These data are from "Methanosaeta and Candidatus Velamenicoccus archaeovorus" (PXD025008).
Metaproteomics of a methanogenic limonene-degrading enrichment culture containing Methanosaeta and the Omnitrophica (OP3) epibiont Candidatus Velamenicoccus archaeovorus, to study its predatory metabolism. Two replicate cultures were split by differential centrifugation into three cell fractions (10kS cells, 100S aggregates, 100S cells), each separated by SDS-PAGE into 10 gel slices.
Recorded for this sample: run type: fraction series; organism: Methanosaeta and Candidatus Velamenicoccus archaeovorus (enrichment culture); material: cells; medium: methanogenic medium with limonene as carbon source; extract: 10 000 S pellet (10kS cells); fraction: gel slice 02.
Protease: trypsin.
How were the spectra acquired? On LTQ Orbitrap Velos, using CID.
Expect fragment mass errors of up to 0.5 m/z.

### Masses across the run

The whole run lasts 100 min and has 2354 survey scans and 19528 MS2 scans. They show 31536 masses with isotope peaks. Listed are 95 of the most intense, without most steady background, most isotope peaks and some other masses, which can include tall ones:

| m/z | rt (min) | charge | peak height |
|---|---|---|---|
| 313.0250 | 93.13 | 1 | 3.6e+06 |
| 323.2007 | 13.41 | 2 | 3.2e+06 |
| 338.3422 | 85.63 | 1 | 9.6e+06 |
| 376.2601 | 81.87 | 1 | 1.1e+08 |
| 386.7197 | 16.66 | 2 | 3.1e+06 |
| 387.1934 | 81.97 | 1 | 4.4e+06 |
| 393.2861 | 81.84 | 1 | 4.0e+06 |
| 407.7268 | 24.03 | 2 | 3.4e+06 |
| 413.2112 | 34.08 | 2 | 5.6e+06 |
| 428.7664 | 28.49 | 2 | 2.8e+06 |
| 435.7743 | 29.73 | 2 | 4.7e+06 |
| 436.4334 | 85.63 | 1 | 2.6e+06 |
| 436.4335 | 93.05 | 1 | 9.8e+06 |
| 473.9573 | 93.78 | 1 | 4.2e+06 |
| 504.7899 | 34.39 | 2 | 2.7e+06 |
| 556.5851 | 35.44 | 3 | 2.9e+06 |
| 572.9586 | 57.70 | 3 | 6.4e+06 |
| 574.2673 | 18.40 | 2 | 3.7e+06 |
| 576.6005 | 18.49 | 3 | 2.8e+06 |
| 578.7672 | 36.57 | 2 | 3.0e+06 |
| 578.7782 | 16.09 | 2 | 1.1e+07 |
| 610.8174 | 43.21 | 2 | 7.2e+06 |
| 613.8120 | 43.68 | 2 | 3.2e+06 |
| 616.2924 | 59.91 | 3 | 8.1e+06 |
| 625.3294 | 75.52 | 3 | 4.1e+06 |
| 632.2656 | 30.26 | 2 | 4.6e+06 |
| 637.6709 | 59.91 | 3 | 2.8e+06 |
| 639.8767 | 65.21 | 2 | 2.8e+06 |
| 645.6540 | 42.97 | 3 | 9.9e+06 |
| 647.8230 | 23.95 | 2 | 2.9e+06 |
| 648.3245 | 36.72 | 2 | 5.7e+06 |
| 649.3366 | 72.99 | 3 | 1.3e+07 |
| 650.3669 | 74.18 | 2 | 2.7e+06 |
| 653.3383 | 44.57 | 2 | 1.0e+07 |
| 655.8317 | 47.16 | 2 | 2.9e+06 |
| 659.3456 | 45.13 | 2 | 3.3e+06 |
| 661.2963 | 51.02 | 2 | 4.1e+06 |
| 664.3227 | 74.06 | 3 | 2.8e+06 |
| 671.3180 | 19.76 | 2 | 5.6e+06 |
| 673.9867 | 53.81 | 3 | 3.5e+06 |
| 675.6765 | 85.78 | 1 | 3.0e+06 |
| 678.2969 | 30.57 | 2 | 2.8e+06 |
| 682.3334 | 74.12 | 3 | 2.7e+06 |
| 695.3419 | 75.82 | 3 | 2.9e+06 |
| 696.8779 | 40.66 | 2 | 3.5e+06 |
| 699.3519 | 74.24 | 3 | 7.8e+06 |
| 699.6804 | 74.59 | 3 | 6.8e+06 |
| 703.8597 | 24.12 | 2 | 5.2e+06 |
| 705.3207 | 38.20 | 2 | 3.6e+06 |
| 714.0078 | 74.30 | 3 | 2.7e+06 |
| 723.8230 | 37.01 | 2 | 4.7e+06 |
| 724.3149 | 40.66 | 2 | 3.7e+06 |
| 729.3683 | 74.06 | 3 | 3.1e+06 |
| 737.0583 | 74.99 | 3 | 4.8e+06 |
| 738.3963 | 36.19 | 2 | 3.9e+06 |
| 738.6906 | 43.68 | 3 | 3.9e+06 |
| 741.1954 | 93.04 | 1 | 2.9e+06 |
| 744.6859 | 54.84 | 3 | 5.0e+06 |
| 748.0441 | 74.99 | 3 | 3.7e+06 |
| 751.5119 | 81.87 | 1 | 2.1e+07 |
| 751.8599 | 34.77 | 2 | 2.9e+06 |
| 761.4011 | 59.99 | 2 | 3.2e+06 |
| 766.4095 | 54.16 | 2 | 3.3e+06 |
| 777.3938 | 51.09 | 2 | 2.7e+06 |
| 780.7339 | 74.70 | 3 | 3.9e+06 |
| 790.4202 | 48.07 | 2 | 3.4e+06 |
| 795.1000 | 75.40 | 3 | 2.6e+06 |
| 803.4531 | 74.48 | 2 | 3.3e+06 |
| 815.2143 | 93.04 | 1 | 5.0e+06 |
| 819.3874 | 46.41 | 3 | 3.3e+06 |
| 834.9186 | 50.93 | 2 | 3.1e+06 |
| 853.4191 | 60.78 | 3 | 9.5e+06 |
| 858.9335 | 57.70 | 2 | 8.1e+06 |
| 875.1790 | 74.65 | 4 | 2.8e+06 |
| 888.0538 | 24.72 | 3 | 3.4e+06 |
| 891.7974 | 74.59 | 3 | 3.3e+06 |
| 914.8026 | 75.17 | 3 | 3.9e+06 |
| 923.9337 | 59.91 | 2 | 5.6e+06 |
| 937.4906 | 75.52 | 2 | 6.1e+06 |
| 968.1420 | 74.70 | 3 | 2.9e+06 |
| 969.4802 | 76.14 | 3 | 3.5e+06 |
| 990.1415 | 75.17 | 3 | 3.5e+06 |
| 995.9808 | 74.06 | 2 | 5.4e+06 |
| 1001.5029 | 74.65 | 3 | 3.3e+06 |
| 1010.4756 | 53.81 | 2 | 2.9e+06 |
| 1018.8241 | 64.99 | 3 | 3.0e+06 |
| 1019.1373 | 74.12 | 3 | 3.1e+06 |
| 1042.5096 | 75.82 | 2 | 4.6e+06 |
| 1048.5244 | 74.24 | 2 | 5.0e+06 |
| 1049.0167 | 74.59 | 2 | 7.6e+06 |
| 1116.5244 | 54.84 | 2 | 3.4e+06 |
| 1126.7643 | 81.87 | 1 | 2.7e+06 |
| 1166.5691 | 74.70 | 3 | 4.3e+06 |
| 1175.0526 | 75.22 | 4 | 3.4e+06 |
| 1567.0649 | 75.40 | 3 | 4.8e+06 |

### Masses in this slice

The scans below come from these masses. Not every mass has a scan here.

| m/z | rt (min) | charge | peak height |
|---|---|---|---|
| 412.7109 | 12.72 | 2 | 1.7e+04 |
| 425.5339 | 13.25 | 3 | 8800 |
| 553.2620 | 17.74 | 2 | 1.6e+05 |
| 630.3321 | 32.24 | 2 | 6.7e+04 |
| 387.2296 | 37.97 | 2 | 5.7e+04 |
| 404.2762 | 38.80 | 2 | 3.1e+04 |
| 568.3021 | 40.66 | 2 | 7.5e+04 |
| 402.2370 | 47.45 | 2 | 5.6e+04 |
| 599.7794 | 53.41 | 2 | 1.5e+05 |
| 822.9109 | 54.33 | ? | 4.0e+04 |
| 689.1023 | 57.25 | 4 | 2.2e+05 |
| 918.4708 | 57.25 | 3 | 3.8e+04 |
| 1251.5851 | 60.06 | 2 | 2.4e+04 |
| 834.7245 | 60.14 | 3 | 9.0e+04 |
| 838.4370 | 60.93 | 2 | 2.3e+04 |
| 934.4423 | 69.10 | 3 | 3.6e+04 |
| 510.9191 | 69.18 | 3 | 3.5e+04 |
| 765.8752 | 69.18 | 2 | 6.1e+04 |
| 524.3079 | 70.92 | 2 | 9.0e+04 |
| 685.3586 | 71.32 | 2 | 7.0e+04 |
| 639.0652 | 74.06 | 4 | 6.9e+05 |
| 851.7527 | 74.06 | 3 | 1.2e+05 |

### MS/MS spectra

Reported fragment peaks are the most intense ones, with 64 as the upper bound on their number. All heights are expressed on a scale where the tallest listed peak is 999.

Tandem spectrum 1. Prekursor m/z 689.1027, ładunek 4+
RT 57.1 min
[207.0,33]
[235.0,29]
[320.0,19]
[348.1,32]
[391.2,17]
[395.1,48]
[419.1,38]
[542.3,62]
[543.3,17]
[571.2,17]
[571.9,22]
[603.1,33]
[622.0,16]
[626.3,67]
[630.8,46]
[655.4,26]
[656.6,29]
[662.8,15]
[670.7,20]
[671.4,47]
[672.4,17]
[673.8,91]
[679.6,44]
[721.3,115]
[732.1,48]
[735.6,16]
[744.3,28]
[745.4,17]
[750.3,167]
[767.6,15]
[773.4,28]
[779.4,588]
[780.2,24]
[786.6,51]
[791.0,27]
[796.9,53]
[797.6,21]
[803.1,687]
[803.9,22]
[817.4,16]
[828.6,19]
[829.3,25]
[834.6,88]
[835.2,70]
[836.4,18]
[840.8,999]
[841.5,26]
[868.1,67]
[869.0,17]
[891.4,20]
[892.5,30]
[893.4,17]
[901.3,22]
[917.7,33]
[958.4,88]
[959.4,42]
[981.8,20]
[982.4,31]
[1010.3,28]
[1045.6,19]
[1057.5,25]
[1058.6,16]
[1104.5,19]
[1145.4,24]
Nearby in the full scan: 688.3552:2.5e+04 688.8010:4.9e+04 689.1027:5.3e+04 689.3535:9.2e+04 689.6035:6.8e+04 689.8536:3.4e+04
Top candidate: SFLASSAAGQVYTAPVDKIWADDKGR, very likely, 90%
Marked peaks: 786.6 = y14^2 | 868.1 = y15^2 | 917.7 = y16^2 | 1010.3 = y18^2 | 673.8 = y18^3 | 721.3 = y20^3 | 750.3 = y21^3 | 779.4 = y22^3 | 803.1 = y23^3 | 840.8 = y24^3 | 235.0 = b2 | 348.1 = b3 | 419.1 = b4 | 829.3 = y7-H2O | 834.6 = y24-H2O^3

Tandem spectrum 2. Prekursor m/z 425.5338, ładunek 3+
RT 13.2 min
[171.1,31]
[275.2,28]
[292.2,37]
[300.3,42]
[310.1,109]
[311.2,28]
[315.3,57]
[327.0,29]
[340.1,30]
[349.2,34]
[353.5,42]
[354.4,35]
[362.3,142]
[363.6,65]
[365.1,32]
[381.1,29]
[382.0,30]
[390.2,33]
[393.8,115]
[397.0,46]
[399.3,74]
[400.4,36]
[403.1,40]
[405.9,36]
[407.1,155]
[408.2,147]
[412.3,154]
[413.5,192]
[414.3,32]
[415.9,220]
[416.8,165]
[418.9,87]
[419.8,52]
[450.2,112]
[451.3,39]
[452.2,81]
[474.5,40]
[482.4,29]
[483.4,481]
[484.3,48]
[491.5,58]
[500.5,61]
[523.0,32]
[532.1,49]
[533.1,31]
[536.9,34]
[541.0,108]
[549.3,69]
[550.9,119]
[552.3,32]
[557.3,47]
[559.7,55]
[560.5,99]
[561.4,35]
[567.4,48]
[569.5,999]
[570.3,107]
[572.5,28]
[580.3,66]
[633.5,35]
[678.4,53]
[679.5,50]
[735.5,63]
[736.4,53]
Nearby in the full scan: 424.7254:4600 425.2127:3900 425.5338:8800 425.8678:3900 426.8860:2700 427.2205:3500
Top candidate: HGDLERDYNR, near certain, 99%
Marked peaks: 452.2 = y3 | 567.4 = y4 | 362.3 = y5^2 | 483.4 = y7^2 | 541.0 = y8^2 | 569.5 = y9^2 | 310.1 = b3 | 552.3 = b5 | 412.3 = b7^2 | 550.9 = b9^2

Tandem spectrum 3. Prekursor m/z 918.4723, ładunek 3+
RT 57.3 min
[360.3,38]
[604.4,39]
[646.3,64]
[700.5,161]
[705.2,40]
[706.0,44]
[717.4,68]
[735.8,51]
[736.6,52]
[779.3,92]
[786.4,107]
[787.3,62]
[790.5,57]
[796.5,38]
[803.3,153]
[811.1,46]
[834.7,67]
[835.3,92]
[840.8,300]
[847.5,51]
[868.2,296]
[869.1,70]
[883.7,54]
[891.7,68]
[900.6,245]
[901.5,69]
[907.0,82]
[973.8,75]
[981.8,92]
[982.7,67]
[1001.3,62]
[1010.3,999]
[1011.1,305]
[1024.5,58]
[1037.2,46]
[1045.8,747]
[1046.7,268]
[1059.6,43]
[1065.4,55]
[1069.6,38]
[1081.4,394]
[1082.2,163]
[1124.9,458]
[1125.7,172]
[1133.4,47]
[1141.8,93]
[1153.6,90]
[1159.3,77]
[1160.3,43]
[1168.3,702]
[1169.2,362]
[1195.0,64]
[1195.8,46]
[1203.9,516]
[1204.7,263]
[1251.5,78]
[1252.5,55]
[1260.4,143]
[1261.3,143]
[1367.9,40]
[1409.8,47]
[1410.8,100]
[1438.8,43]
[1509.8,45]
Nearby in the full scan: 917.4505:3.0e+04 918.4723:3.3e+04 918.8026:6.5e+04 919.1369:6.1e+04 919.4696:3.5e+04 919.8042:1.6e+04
The same neutral mass as scan 1, in a different charge state and at about the same time. The peaks in common include scan 1's y14^2, y15^2, y18^2, y22^3 and y24^3.
Top candidate: SFLASSAAGQVYTAPVDKIWADDKGR, very likely, 90%
Marked peaks: 360.3 = y3 | 847.5 = y7 | 700.5 = y12^2 | 786.4 = y14^2 | 868.2 = y15^2 | 981.8 = y17^2 | 1010.3 = y18^2 | 1045.8 = y19^2 | 1081.4 = y20^2 | 1124.9 = y21^2 | 1168.3 = y22^2 | 779.3 = y22^3 | 1203.9 = y23^2 | 1260.4 = y24^2 | 840.8 = y24^3 | 646.3 = b7-H2O

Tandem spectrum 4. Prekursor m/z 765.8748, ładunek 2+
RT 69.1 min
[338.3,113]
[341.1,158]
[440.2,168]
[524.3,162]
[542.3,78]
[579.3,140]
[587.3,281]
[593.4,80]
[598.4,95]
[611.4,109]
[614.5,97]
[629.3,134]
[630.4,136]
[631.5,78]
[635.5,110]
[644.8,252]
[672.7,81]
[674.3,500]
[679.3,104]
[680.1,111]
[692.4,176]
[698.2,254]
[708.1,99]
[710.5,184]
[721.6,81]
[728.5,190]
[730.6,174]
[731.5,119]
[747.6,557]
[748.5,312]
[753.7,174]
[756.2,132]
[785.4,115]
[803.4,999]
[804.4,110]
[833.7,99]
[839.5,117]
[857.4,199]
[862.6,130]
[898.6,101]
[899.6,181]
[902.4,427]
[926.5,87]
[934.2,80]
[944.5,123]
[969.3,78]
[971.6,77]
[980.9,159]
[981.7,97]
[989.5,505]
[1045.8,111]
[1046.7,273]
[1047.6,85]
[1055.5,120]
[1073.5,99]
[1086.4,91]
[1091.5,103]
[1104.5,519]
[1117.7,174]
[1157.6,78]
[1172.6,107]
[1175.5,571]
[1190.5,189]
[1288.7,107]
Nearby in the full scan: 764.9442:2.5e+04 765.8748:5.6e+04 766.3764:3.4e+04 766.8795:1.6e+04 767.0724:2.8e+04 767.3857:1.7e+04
Top candidate: ELIADSVESFVNAH, near certain, 99%
Marked peaks: 341.1 = y3 | 440.2 = y4 | 587.3 = y5 | 674.3 = y6 | 803.4 = y7 | 902.4 = y8 | 989.5 = y9 | 1104.5 = y10 | 1175.5 = y11 | 1288.7 = y12 | 644.8 = y12^2 | 542.3 = b5 | 629.3 = b6 | 728.5 = b7 | 857.4 = b8 | 944.5 = b9 | 1091.5 = b10 | 1190.5 = b11 | 971.6 = y9-H2O | 1157.6 = y11-H2O | 338.3 = b3-H2O | 524.3 = b5-H2O | 611.4 = b6-H2O | 710.5 = b7-H2O | 926.5 = b9-H2O | 1073.5 = b10-H2O | 1172.6 = b11-H2O | 804.4 = y7 iso1

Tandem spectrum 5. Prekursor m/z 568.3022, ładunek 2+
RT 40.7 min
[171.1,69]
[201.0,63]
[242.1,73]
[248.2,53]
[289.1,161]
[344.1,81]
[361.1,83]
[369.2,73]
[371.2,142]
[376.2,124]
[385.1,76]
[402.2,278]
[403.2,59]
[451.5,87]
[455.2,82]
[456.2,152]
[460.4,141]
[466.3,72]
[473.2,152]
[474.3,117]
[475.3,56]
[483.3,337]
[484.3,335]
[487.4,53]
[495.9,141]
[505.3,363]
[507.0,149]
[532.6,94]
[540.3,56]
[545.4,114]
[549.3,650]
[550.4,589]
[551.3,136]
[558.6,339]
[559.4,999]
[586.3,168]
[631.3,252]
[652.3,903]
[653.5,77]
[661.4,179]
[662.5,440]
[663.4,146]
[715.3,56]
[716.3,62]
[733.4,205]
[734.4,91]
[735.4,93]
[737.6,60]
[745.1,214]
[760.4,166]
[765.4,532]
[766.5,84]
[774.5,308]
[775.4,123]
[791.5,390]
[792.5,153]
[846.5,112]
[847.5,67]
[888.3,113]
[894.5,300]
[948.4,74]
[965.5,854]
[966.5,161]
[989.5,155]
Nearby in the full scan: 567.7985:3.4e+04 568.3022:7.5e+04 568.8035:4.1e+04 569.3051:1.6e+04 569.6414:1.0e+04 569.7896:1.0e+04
Top candidate: AVAELFEQTK, near certain, 99%
Marked peaks: 248.2 = y2 | 376.2 = y3 | 505.3 = y4 | 652.3 = y5 | 765.4 = y6 | 894.5 = y7 | 965.5 = y8 | 483.3 = y8^2 | 171.1 = b2 | 242.1 = b3 | 371.2 = b4 | 631.3 = b6 | 760.4 = b7 | 888.3 = b8 | 989.5 = b9 | 487.4 = y4-H2O | 948.4 = y8-NH3 | 466.3 = b5-H2O | 559.4 = prec-H2O^2 | 653.5 = y5 iso1 | 766.5 = y6 iso1 | 966.5 = y8 iso1

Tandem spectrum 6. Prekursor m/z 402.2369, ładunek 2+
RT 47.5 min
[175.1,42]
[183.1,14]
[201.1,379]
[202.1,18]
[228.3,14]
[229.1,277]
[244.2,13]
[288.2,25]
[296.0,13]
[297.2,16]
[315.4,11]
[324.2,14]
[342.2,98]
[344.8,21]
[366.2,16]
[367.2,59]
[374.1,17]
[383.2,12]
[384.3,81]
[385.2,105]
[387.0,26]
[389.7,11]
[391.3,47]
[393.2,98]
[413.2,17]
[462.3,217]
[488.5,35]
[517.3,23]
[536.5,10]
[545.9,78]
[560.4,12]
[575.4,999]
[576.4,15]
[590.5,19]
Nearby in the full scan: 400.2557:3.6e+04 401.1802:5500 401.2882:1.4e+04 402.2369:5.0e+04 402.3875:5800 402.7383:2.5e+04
Top candidate: DIIAFPK, near certain, 99%
Marked peaks: 391.3 = y3 | 462.3 = y4 | 575.4 = y5 | 288.2 = y5^2 | 344.8 = y6^2 | 229.1 = b2 | 342.2 = b3 | 201.1 = a2 | 385.2 = a4 | 393.2 = prec-H2O^2 | 576.4 = y5 iso1

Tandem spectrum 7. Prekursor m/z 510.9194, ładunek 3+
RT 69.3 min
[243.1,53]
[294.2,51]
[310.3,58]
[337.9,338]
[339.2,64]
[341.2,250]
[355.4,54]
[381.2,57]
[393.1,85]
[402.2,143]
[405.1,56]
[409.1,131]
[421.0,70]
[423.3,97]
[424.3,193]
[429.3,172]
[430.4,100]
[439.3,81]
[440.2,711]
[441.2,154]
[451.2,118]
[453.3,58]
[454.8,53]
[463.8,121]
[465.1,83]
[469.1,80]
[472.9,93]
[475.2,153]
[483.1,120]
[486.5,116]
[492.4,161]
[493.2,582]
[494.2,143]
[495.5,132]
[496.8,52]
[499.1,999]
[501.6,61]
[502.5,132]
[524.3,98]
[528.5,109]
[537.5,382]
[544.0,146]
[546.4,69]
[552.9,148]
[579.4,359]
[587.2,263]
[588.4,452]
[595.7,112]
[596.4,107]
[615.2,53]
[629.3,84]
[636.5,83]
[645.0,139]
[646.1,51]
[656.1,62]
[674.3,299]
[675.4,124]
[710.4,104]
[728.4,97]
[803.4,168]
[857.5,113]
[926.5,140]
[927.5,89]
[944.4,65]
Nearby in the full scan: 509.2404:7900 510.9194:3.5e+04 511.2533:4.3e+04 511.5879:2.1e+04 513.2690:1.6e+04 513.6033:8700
Same neutral mass as scan 4, at another charge and at about the same time. The peaks in common include scan 4's b7, b8, b9, y3, y4, y6, y7 and y12^2.
Top candidate: ELIADSVESFVNAH, near certain, 99%
Marked peaks: 341.2 = y3 | 440.2 = y4 | 294.2 = y5^2 | 674.3 = y6 | 337.9 = y6^2 | 803.4 = y7 | 402.2 = y7^2 | 495.5 = y9^2 | 552.9 = y10^2 | 588.4 = y11^2 | 645.0 = y12^2 | 243.1 = b2 | 629.3 = b6 | 728.4 = b7 | 857.5 = b8 | 429.3 = b8^2 | 944.4 = b9 | 472.9 = b9^2 | 546.4 = b10^2 | 595.7 = b11^2 | 579.4 = y11-H2O^2 | 524.3 = b5-H2O | 710.4 = b7-H2O | 463.8 = b9-H2O^2 | 537.5 = b10-H2O^2 | 441.2 = y4 iso1 | 675.4 = y6 iso1

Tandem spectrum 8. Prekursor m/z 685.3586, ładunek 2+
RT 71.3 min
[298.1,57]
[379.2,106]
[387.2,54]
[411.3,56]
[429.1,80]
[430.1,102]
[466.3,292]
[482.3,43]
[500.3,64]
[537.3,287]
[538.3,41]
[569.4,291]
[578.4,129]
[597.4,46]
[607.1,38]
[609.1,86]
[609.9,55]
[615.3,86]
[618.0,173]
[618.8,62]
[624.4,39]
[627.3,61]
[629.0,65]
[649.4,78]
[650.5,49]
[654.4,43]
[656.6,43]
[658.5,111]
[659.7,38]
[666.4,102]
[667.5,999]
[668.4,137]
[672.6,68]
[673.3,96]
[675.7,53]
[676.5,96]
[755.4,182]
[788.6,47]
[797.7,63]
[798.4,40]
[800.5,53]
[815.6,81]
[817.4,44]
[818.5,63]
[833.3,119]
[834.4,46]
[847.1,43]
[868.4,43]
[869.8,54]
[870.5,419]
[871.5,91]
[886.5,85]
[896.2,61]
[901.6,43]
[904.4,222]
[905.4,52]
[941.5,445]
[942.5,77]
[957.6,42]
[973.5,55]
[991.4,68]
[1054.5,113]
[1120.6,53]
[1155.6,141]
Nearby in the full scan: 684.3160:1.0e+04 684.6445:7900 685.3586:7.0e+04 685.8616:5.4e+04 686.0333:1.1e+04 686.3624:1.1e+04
Top candidate: ITTLADAFASFGR, near certain, 99%
Marked peaks: 379.2 = y3 | 466.3 = y4 | 537.3 = y5 | 755.4 = y7 | 870.5 = y8 | 941.5 = y9 | 1054.5 = y10 | 1155.6 = y11 | 578.4 = y11^2 | 500.3 = b5 | 615.3 = b6 | 833.3 = b8 | 904.4 = b9 | 991.4 = b10 | 666.4 = y6-H2O | 569.4 = y11-H2O^2 | 298.1 = b3-H2O | 411.3 = b4-H2O | 482.3 = b5-H2O | 597.4 = b6-H2O | 886.5 = b9-H2O | 973.5 = b10-H2O | 1120.6 = b11-H2O | 676.5 = prec-H2O^2 | 538.3 = y5 iso1 | 834.4 = b8 iso1 | 871.5 = y8 iso1 | 905.4 = b9 iso1 | 942.5 = y9 iso1

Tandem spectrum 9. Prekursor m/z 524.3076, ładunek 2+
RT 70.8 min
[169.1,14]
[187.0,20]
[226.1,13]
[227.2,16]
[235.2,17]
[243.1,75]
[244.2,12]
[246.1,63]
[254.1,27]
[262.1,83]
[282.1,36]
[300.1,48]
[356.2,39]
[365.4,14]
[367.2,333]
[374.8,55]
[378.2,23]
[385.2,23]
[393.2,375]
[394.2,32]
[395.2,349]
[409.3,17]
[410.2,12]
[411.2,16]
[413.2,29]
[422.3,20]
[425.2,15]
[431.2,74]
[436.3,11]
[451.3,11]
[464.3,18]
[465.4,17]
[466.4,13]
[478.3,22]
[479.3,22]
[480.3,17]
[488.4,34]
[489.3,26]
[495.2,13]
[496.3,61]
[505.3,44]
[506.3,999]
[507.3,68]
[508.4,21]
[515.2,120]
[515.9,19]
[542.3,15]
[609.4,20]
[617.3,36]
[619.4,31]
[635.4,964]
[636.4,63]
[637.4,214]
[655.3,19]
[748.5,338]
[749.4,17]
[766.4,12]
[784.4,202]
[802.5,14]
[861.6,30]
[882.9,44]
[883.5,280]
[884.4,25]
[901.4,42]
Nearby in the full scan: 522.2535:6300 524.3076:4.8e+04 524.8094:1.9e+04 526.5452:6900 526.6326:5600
Top candidate: EGLLEIFVK, near certain, 99%
Marked peaks: 246.1 = y2 | 393.2 = y3 | 506.3 = y4 | 635.4 = y5 | 748.5 = y6 | 374.8 = y6^2 | 861.6 = y7 | 431.2 = y7^2 | 187.0 = b2 | 300.1 = b3 | 413.2 = b4 | 542.3 = b5 | 802.5 = b7 | 488.4 = y4-H2O | 617.3 = y5-H2O | 282.1 = b3-H2O | 395.2 = b4-H2O | 637.4 = b6-H2O | 784.4 = b7-H2O | 883.5 = b8-H2O | 385.2 = a4 | 515.2 = prec-H2O^2 | 394.2 = y3 iso1 | 507.3 = y4 iso1 | 636.4 = y5 iso1 | 749.4 = y6 iso1 | 884.4 = b8-H2O iso1

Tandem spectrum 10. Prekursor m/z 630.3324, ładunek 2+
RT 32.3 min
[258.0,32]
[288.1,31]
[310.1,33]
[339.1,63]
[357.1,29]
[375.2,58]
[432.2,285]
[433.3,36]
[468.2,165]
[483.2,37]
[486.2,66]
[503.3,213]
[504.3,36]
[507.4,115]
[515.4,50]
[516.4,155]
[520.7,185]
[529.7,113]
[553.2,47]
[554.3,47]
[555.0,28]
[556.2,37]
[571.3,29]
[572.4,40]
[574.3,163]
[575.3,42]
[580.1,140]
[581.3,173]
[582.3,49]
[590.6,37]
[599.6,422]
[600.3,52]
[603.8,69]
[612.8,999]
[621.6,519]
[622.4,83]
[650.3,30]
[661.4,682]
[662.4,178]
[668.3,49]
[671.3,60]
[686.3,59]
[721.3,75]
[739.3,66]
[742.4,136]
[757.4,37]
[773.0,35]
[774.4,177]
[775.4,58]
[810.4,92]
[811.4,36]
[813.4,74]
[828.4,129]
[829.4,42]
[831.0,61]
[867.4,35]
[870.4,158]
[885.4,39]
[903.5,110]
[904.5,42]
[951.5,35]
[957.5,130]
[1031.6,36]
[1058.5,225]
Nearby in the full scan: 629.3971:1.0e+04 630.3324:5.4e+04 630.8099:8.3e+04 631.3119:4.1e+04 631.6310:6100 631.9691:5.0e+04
Top candidate: EVQEISAAGSLR, near certain, 99%
Marked peaks: 288.1 = y2 | 375.2 = y3 | 432.2 = y4 | 503.3 = y5 | 574.3 = y6 | 661.4 = y7 | 774.4 = y8 | 903.5 = y9 | 1031.6 = y10 | 516.4 = y10^2 | 486.2 = b4 | 686.3 = b6 | 757.4 = b7 | 828.4 = b8 | 885.4 = b9 | 556.2 = y6-H2O | 507.4 = y10-H2O^2 | 339.1 = b3-H2O | 468.2 = b4-H2O | 581.3 = b5-H2O | 668.3 = b6-H2O | 810.4 = b8-H2O | 867.4 = b9-H2O | 571.3 = a5 | 621.6 = prec-H2O^2 | 433.3 = y4 iso1 | 504.3 = y5 iso1 | 575.3 = y6 iso1 | 662.4 = y7 iso1 | 775.4 = y8 iso1 | 829.4 = b8 iso1 | 904.5 = y9 iso1

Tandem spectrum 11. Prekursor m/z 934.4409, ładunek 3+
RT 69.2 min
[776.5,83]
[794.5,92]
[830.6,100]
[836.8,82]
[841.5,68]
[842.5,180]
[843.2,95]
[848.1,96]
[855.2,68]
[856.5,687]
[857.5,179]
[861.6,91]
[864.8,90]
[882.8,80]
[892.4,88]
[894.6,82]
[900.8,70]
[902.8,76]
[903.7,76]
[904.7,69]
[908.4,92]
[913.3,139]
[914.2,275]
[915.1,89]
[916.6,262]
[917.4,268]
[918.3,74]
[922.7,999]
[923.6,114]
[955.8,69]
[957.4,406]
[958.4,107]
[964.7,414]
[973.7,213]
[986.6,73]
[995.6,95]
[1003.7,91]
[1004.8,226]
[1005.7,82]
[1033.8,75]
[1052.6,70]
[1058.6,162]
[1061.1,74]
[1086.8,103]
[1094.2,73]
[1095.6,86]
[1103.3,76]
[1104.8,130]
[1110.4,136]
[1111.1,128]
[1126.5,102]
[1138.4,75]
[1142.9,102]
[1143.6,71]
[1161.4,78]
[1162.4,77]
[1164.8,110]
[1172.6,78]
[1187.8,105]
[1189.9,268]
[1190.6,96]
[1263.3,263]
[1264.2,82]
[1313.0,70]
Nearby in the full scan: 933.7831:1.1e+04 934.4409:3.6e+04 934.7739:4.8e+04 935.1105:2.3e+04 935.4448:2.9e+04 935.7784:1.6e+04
Top candidate: LEMGYSLYGQDIDEETTPLEAGLEK, very likely, 90%
Marked peaks: 856.5 = y8 | 1058.6 = y10 | 1187.8 = y11 | 830.6 = y15^2 | 894.6 = y16^2 | 1004.8 = y18^2 | 1061.1 = y19^2 | 1104.8 = y20^2 | 794.5 = b7 | 973.7 = b17^2 | 964.7 = b17-H2O^2 | 922.7 = b16^2 or y17^2 | 957.4 = y9 or b8 | 857.5 = y8 iso1

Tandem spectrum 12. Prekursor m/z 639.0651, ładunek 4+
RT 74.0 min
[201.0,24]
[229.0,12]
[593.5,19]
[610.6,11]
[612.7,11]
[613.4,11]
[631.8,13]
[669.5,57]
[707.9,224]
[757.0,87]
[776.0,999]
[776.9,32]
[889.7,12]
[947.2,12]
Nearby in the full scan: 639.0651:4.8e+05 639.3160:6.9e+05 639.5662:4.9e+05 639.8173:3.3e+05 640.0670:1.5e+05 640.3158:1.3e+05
Top candidate: DIGFDLDYDYIRPYIHPDGIR, very likely, 90%
Marked peaks: 707.9 = y17^3 | 757.0 = y18^3 | 776.0 = y19^3 | 201.0 = a2

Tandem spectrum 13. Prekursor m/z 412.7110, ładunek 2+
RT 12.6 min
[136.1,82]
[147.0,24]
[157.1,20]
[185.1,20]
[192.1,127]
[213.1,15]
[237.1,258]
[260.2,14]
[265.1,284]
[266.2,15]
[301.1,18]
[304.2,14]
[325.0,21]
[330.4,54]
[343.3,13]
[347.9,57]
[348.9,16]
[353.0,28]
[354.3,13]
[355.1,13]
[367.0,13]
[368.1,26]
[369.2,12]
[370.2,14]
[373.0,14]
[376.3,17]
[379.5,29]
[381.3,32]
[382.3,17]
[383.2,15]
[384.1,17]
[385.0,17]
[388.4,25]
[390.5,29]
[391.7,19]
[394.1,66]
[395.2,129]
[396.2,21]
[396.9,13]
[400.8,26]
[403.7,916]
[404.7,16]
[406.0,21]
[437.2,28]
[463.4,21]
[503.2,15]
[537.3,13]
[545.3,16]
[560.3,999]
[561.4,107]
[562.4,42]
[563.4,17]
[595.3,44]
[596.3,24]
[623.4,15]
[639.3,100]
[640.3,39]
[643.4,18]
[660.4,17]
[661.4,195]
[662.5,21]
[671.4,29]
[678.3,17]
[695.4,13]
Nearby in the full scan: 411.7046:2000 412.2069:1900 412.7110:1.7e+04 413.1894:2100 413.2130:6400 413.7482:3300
Top candidate: YTGDQIK, near certain, 99%
Marked peaks: 147.0 = y1 | 388.4 = y3 | 560.3 = y5 | 661.4 = y6 | 265.1 = b2 | 437.2 = b4 | 237.1 = a2 | 403.7 = prec-H2O^2 | 561.4 = y5 iso1 | 662.5 = y6 iso1

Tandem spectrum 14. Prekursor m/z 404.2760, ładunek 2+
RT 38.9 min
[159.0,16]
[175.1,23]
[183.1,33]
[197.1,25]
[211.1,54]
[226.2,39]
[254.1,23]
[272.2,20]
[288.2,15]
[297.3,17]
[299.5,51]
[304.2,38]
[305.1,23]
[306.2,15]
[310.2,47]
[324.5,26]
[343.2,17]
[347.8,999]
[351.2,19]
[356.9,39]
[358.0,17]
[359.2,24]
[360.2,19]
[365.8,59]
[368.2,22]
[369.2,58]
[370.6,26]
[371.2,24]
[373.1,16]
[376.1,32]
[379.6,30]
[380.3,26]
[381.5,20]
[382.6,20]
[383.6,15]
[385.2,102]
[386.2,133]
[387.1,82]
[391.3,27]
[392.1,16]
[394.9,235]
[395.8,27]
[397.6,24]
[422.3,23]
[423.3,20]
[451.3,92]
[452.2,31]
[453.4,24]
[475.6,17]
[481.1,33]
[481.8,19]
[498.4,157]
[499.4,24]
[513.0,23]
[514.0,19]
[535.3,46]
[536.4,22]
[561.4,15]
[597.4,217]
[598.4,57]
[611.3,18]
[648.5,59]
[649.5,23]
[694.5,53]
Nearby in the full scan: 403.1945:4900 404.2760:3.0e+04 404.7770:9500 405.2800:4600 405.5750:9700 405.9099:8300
Top candidate: IPVIIPR, near certain, 98%
Marked peaks: 175.1 = y1 | 272.2 = y2 | 385.2 = y3 | 498.4 = y4 | 597.4 = y5 | 694.5 = y6 | 347.8 = y6^2 | 211.1 = b2 | 310.2 = b3 | 254.1 = y2-H2O | 183.1 = a2 | 499.4 = y4 iso1 | 598.4 = y5 iso1

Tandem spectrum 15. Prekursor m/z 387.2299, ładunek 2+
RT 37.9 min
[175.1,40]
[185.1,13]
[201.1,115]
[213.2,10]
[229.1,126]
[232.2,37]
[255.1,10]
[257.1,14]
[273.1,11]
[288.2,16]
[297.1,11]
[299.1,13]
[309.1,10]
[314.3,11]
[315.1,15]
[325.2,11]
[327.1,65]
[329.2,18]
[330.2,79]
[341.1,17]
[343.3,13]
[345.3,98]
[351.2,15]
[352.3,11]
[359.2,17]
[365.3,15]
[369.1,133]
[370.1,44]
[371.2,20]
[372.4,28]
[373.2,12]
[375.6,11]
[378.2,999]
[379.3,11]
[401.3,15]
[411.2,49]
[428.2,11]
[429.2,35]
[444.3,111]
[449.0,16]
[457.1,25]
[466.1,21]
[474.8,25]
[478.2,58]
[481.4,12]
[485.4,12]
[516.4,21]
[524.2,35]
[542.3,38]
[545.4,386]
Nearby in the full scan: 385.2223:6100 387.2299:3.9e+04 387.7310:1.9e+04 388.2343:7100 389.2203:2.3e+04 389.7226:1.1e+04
Top candidate: DLTVLGR, near certain, 99%
Marked peaks: 175.1 = y1 | 232.2 = y2 | 345.3 = y3 | 444.3 = y4 | 545.4 = y5 | 229.1 = b2 | 330.2 = b3 | 429.2 = b4 | 542.3 = b5 | 411.2 = b4-H2O | 201.1 = a2 | 378.2 = prec-H2O^2

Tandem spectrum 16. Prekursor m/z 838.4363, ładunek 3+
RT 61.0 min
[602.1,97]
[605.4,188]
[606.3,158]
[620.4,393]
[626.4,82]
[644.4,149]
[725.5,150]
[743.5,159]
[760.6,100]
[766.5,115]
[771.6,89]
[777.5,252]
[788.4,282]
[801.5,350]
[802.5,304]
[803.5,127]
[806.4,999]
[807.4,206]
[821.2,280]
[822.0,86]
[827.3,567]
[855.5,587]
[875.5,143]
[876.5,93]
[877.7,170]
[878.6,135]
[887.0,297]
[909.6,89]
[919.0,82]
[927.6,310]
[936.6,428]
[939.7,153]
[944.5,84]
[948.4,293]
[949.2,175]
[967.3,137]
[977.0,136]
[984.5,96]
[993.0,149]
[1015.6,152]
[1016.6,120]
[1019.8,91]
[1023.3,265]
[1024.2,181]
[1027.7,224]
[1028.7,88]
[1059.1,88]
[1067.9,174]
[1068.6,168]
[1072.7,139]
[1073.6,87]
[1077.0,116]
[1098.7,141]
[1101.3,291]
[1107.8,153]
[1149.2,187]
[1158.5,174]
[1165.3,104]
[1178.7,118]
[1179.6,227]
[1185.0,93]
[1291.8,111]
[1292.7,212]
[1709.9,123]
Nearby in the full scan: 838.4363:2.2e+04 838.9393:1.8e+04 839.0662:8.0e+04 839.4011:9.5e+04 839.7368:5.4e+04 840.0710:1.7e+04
Top candidate: unidentified

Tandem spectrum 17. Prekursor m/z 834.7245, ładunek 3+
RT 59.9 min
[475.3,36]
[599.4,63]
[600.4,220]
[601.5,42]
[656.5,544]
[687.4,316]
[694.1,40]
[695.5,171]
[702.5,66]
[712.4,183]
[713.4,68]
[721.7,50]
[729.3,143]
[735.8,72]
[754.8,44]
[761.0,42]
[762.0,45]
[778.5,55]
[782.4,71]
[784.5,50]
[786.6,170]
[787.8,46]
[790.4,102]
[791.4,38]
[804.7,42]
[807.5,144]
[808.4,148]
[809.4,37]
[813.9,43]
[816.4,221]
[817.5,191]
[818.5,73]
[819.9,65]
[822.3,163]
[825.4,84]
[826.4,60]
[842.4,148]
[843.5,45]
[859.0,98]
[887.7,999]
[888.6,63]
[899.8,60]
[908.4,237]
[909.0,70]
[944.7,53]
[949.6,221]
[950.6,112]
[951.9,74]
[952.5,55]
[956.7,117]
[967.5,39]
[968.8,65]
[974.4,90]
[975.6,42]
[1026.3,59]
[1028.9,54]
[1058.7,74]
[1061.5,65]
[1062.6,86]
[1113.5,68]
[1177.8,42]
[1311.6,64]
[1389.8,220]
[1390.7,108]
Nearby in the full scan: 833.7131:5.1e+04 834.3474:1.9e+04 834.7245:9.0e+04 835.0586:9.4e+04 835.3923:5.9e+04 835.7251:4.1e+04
Top candidate: SSNYNYLPC[Propionamide]PDDIYVSPSQIR, near certain, 99%
Marked peaks: 600.4 = y5 | 687.4 = y6 | 786.6 = y7 | 949.6 = y8 | 475.3 = y8^2 | 1062.6 = y9 | 1177.8 = y10 | 1389.8 = y12 | 695.5 = y12^2 | 782.4 = y13^2 | 887.7 = y15^2 | 729.3 = b6 | 842.4 = b7 | 1113.5 = b9 | 859.0 = b14^2 | 908.4 = b15^2 | 825.4 = b7-NH3 | 601.5 = y5 iso1 | 843.5 = b7 iso1 | 950.6 = y8 iso1 | 1390.7 = y12 iso1

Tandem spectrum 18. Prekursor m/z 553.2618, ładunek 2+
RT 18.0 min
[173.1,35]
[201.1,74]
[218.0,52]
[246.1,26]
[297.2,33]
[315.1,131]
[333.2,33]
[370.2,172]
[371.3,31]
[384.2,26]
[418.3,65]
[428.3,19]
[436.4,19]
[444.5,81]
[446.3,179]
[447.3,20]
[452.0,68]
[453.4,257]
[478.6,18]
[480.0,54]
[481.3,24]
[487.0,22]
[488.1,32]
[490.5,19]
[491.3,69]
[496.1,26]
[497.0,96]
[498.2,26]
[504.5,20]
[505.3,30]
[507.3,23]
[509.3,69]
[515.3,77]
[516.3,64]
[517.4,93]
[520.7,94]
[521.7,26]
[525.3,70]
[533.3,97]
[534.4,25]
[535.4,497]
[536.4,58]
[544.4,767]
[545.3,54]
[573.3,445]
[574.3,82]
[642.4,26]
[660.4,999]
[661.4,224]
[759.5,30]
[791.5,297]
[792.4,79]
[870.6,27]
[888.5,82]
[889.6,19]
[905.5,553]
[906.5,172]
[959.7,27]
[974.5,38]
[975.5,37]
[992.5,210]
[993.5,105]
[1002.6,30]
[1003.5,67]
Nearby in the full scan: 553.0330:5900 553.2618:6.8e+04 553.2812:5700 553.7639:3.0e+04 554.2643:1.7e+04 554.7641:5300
Top candidate: ISNMSPEEAK, near certain, 99%
Marked peaks: 573.3 = y5 | 660.4 = y6 | 791.5 = y7 | 905.5 = y8 | 453.4 = y8^2 | 992.5 = y9 | 497.0 = y9^2 | 315.1 = b3 | 446.3 = b4 | 533.3 = b5 | 759.5 = b7 | 888.5 = b8 | 642.4 = y6-H2O | 444.5 = y8-H2O^2 | 974.5 = y9-H2O | 297.2 = b3-H2O | 428.3 = b4-H2O | 515.3 = b5-H2O | 418.3 = a4 | 505.3 = a5 | 544.4 = prec-H2O^2 | 447.3 = b4 iso1 | 534.4 = b5 iso1 | 574.3 = y5 iso1 | 661.4 = y6 iso1 | 792.4 = y7 iso1 | 889.6 = b8 iso1 | 906.5 = y8 iso1 | 993.5 = y9 iso1

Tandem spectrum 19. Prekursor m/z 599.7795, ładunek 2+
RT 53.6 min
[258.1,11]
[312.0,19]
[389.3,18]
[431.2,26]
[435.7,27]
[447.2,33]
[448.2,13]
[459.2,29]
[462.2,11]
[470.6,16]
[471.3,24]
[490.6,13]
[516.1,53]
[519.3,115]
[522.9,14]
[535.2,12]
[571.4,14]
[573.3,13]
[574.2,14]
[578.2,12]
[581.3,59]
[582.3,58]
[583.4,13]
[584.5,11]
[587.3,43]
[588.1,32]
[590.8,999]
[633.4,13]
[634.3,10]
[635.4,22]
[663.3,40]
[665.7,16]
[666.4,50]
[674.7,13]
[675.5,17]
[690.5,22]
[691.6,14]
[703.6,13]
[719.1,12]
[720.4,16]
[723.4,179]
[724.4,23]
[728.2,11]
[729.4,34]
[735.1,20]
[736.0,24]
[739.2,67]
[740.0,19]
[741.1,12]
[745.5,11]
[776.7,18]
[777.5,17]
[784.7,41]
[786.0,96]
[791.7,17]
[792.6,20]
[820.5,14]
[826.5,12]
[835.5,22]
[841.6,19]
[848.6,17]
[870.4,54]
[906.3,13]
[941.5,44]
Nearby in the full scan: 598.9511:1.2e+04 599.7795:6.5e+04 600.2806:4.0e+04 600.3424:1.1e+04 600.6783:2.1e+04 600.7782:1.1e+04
Top candidate: QEAFGFGWEK, near certain, 99%
Marked peaks: 519.3 = y4 | 666.4 = y5 | 723.4 = y6 | 870.4 = y7 | 435.7 = y7^2 | 941.5 = y8 | 471.3 = y8^2 | 459.2 = b4-NH3 | 516.1 = b5-NH3 | 663.3 = b6-NH3 | 590.8 = prec-H2O^2 | 724.4 = y6 iso1

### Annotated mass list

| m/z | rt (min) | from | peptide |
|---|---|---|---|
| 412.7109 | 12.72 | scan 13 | YTGDQIK |
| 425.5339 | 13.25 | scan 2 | HGDLERDYNR |
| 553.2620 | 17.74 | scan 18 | ISNMSPEEAK |
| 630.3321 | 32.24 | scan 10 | EVQEISAAGSLR |
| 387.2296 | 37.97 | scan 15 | DLTVLGR |
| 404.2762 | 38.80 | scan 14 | IPVIIPR |
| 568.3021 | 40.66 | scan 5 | AVAELFEQTK |
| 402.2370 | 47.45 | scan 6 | DIIAFPK |
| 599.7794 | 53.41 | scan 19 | QEAFGFGWEK |
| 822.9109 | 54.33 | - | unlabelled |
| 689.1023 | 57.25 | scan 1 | SFLASSAAGQVYTAPVDKIWADDKGR |
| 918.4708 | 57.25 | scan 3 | SFLASSAAGQVYTAPVDKIWADDKGR |
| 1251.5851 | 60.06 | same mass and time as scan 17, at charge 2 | SSNYNYLPC[Propionamide]PDDIYVSPSQIR |
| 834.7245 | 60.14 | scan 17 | SSNYNYLPC[Propionamide]PDDIYVSPSQIR |
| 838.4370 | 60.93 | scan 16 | unlabelled |
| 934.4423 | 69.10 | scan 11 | LEMGYSLYGQDIDEETTPLEAGLEK |
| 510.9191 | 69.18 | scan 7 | ELIADSVESFVNAH |
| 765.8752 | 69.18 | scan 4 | ELIADSVESFVNAH |
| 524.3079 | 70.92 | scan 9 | EGLLEIFVK |
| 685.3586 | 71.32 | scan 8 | ITTLADAFASFGR |
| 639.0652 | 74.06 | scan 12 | DIGFDLDYDYIRPYIHPDGIR |
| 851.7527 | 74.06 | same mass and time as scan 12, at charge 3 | DIGFDLDYDYIRPYIHPDGIR |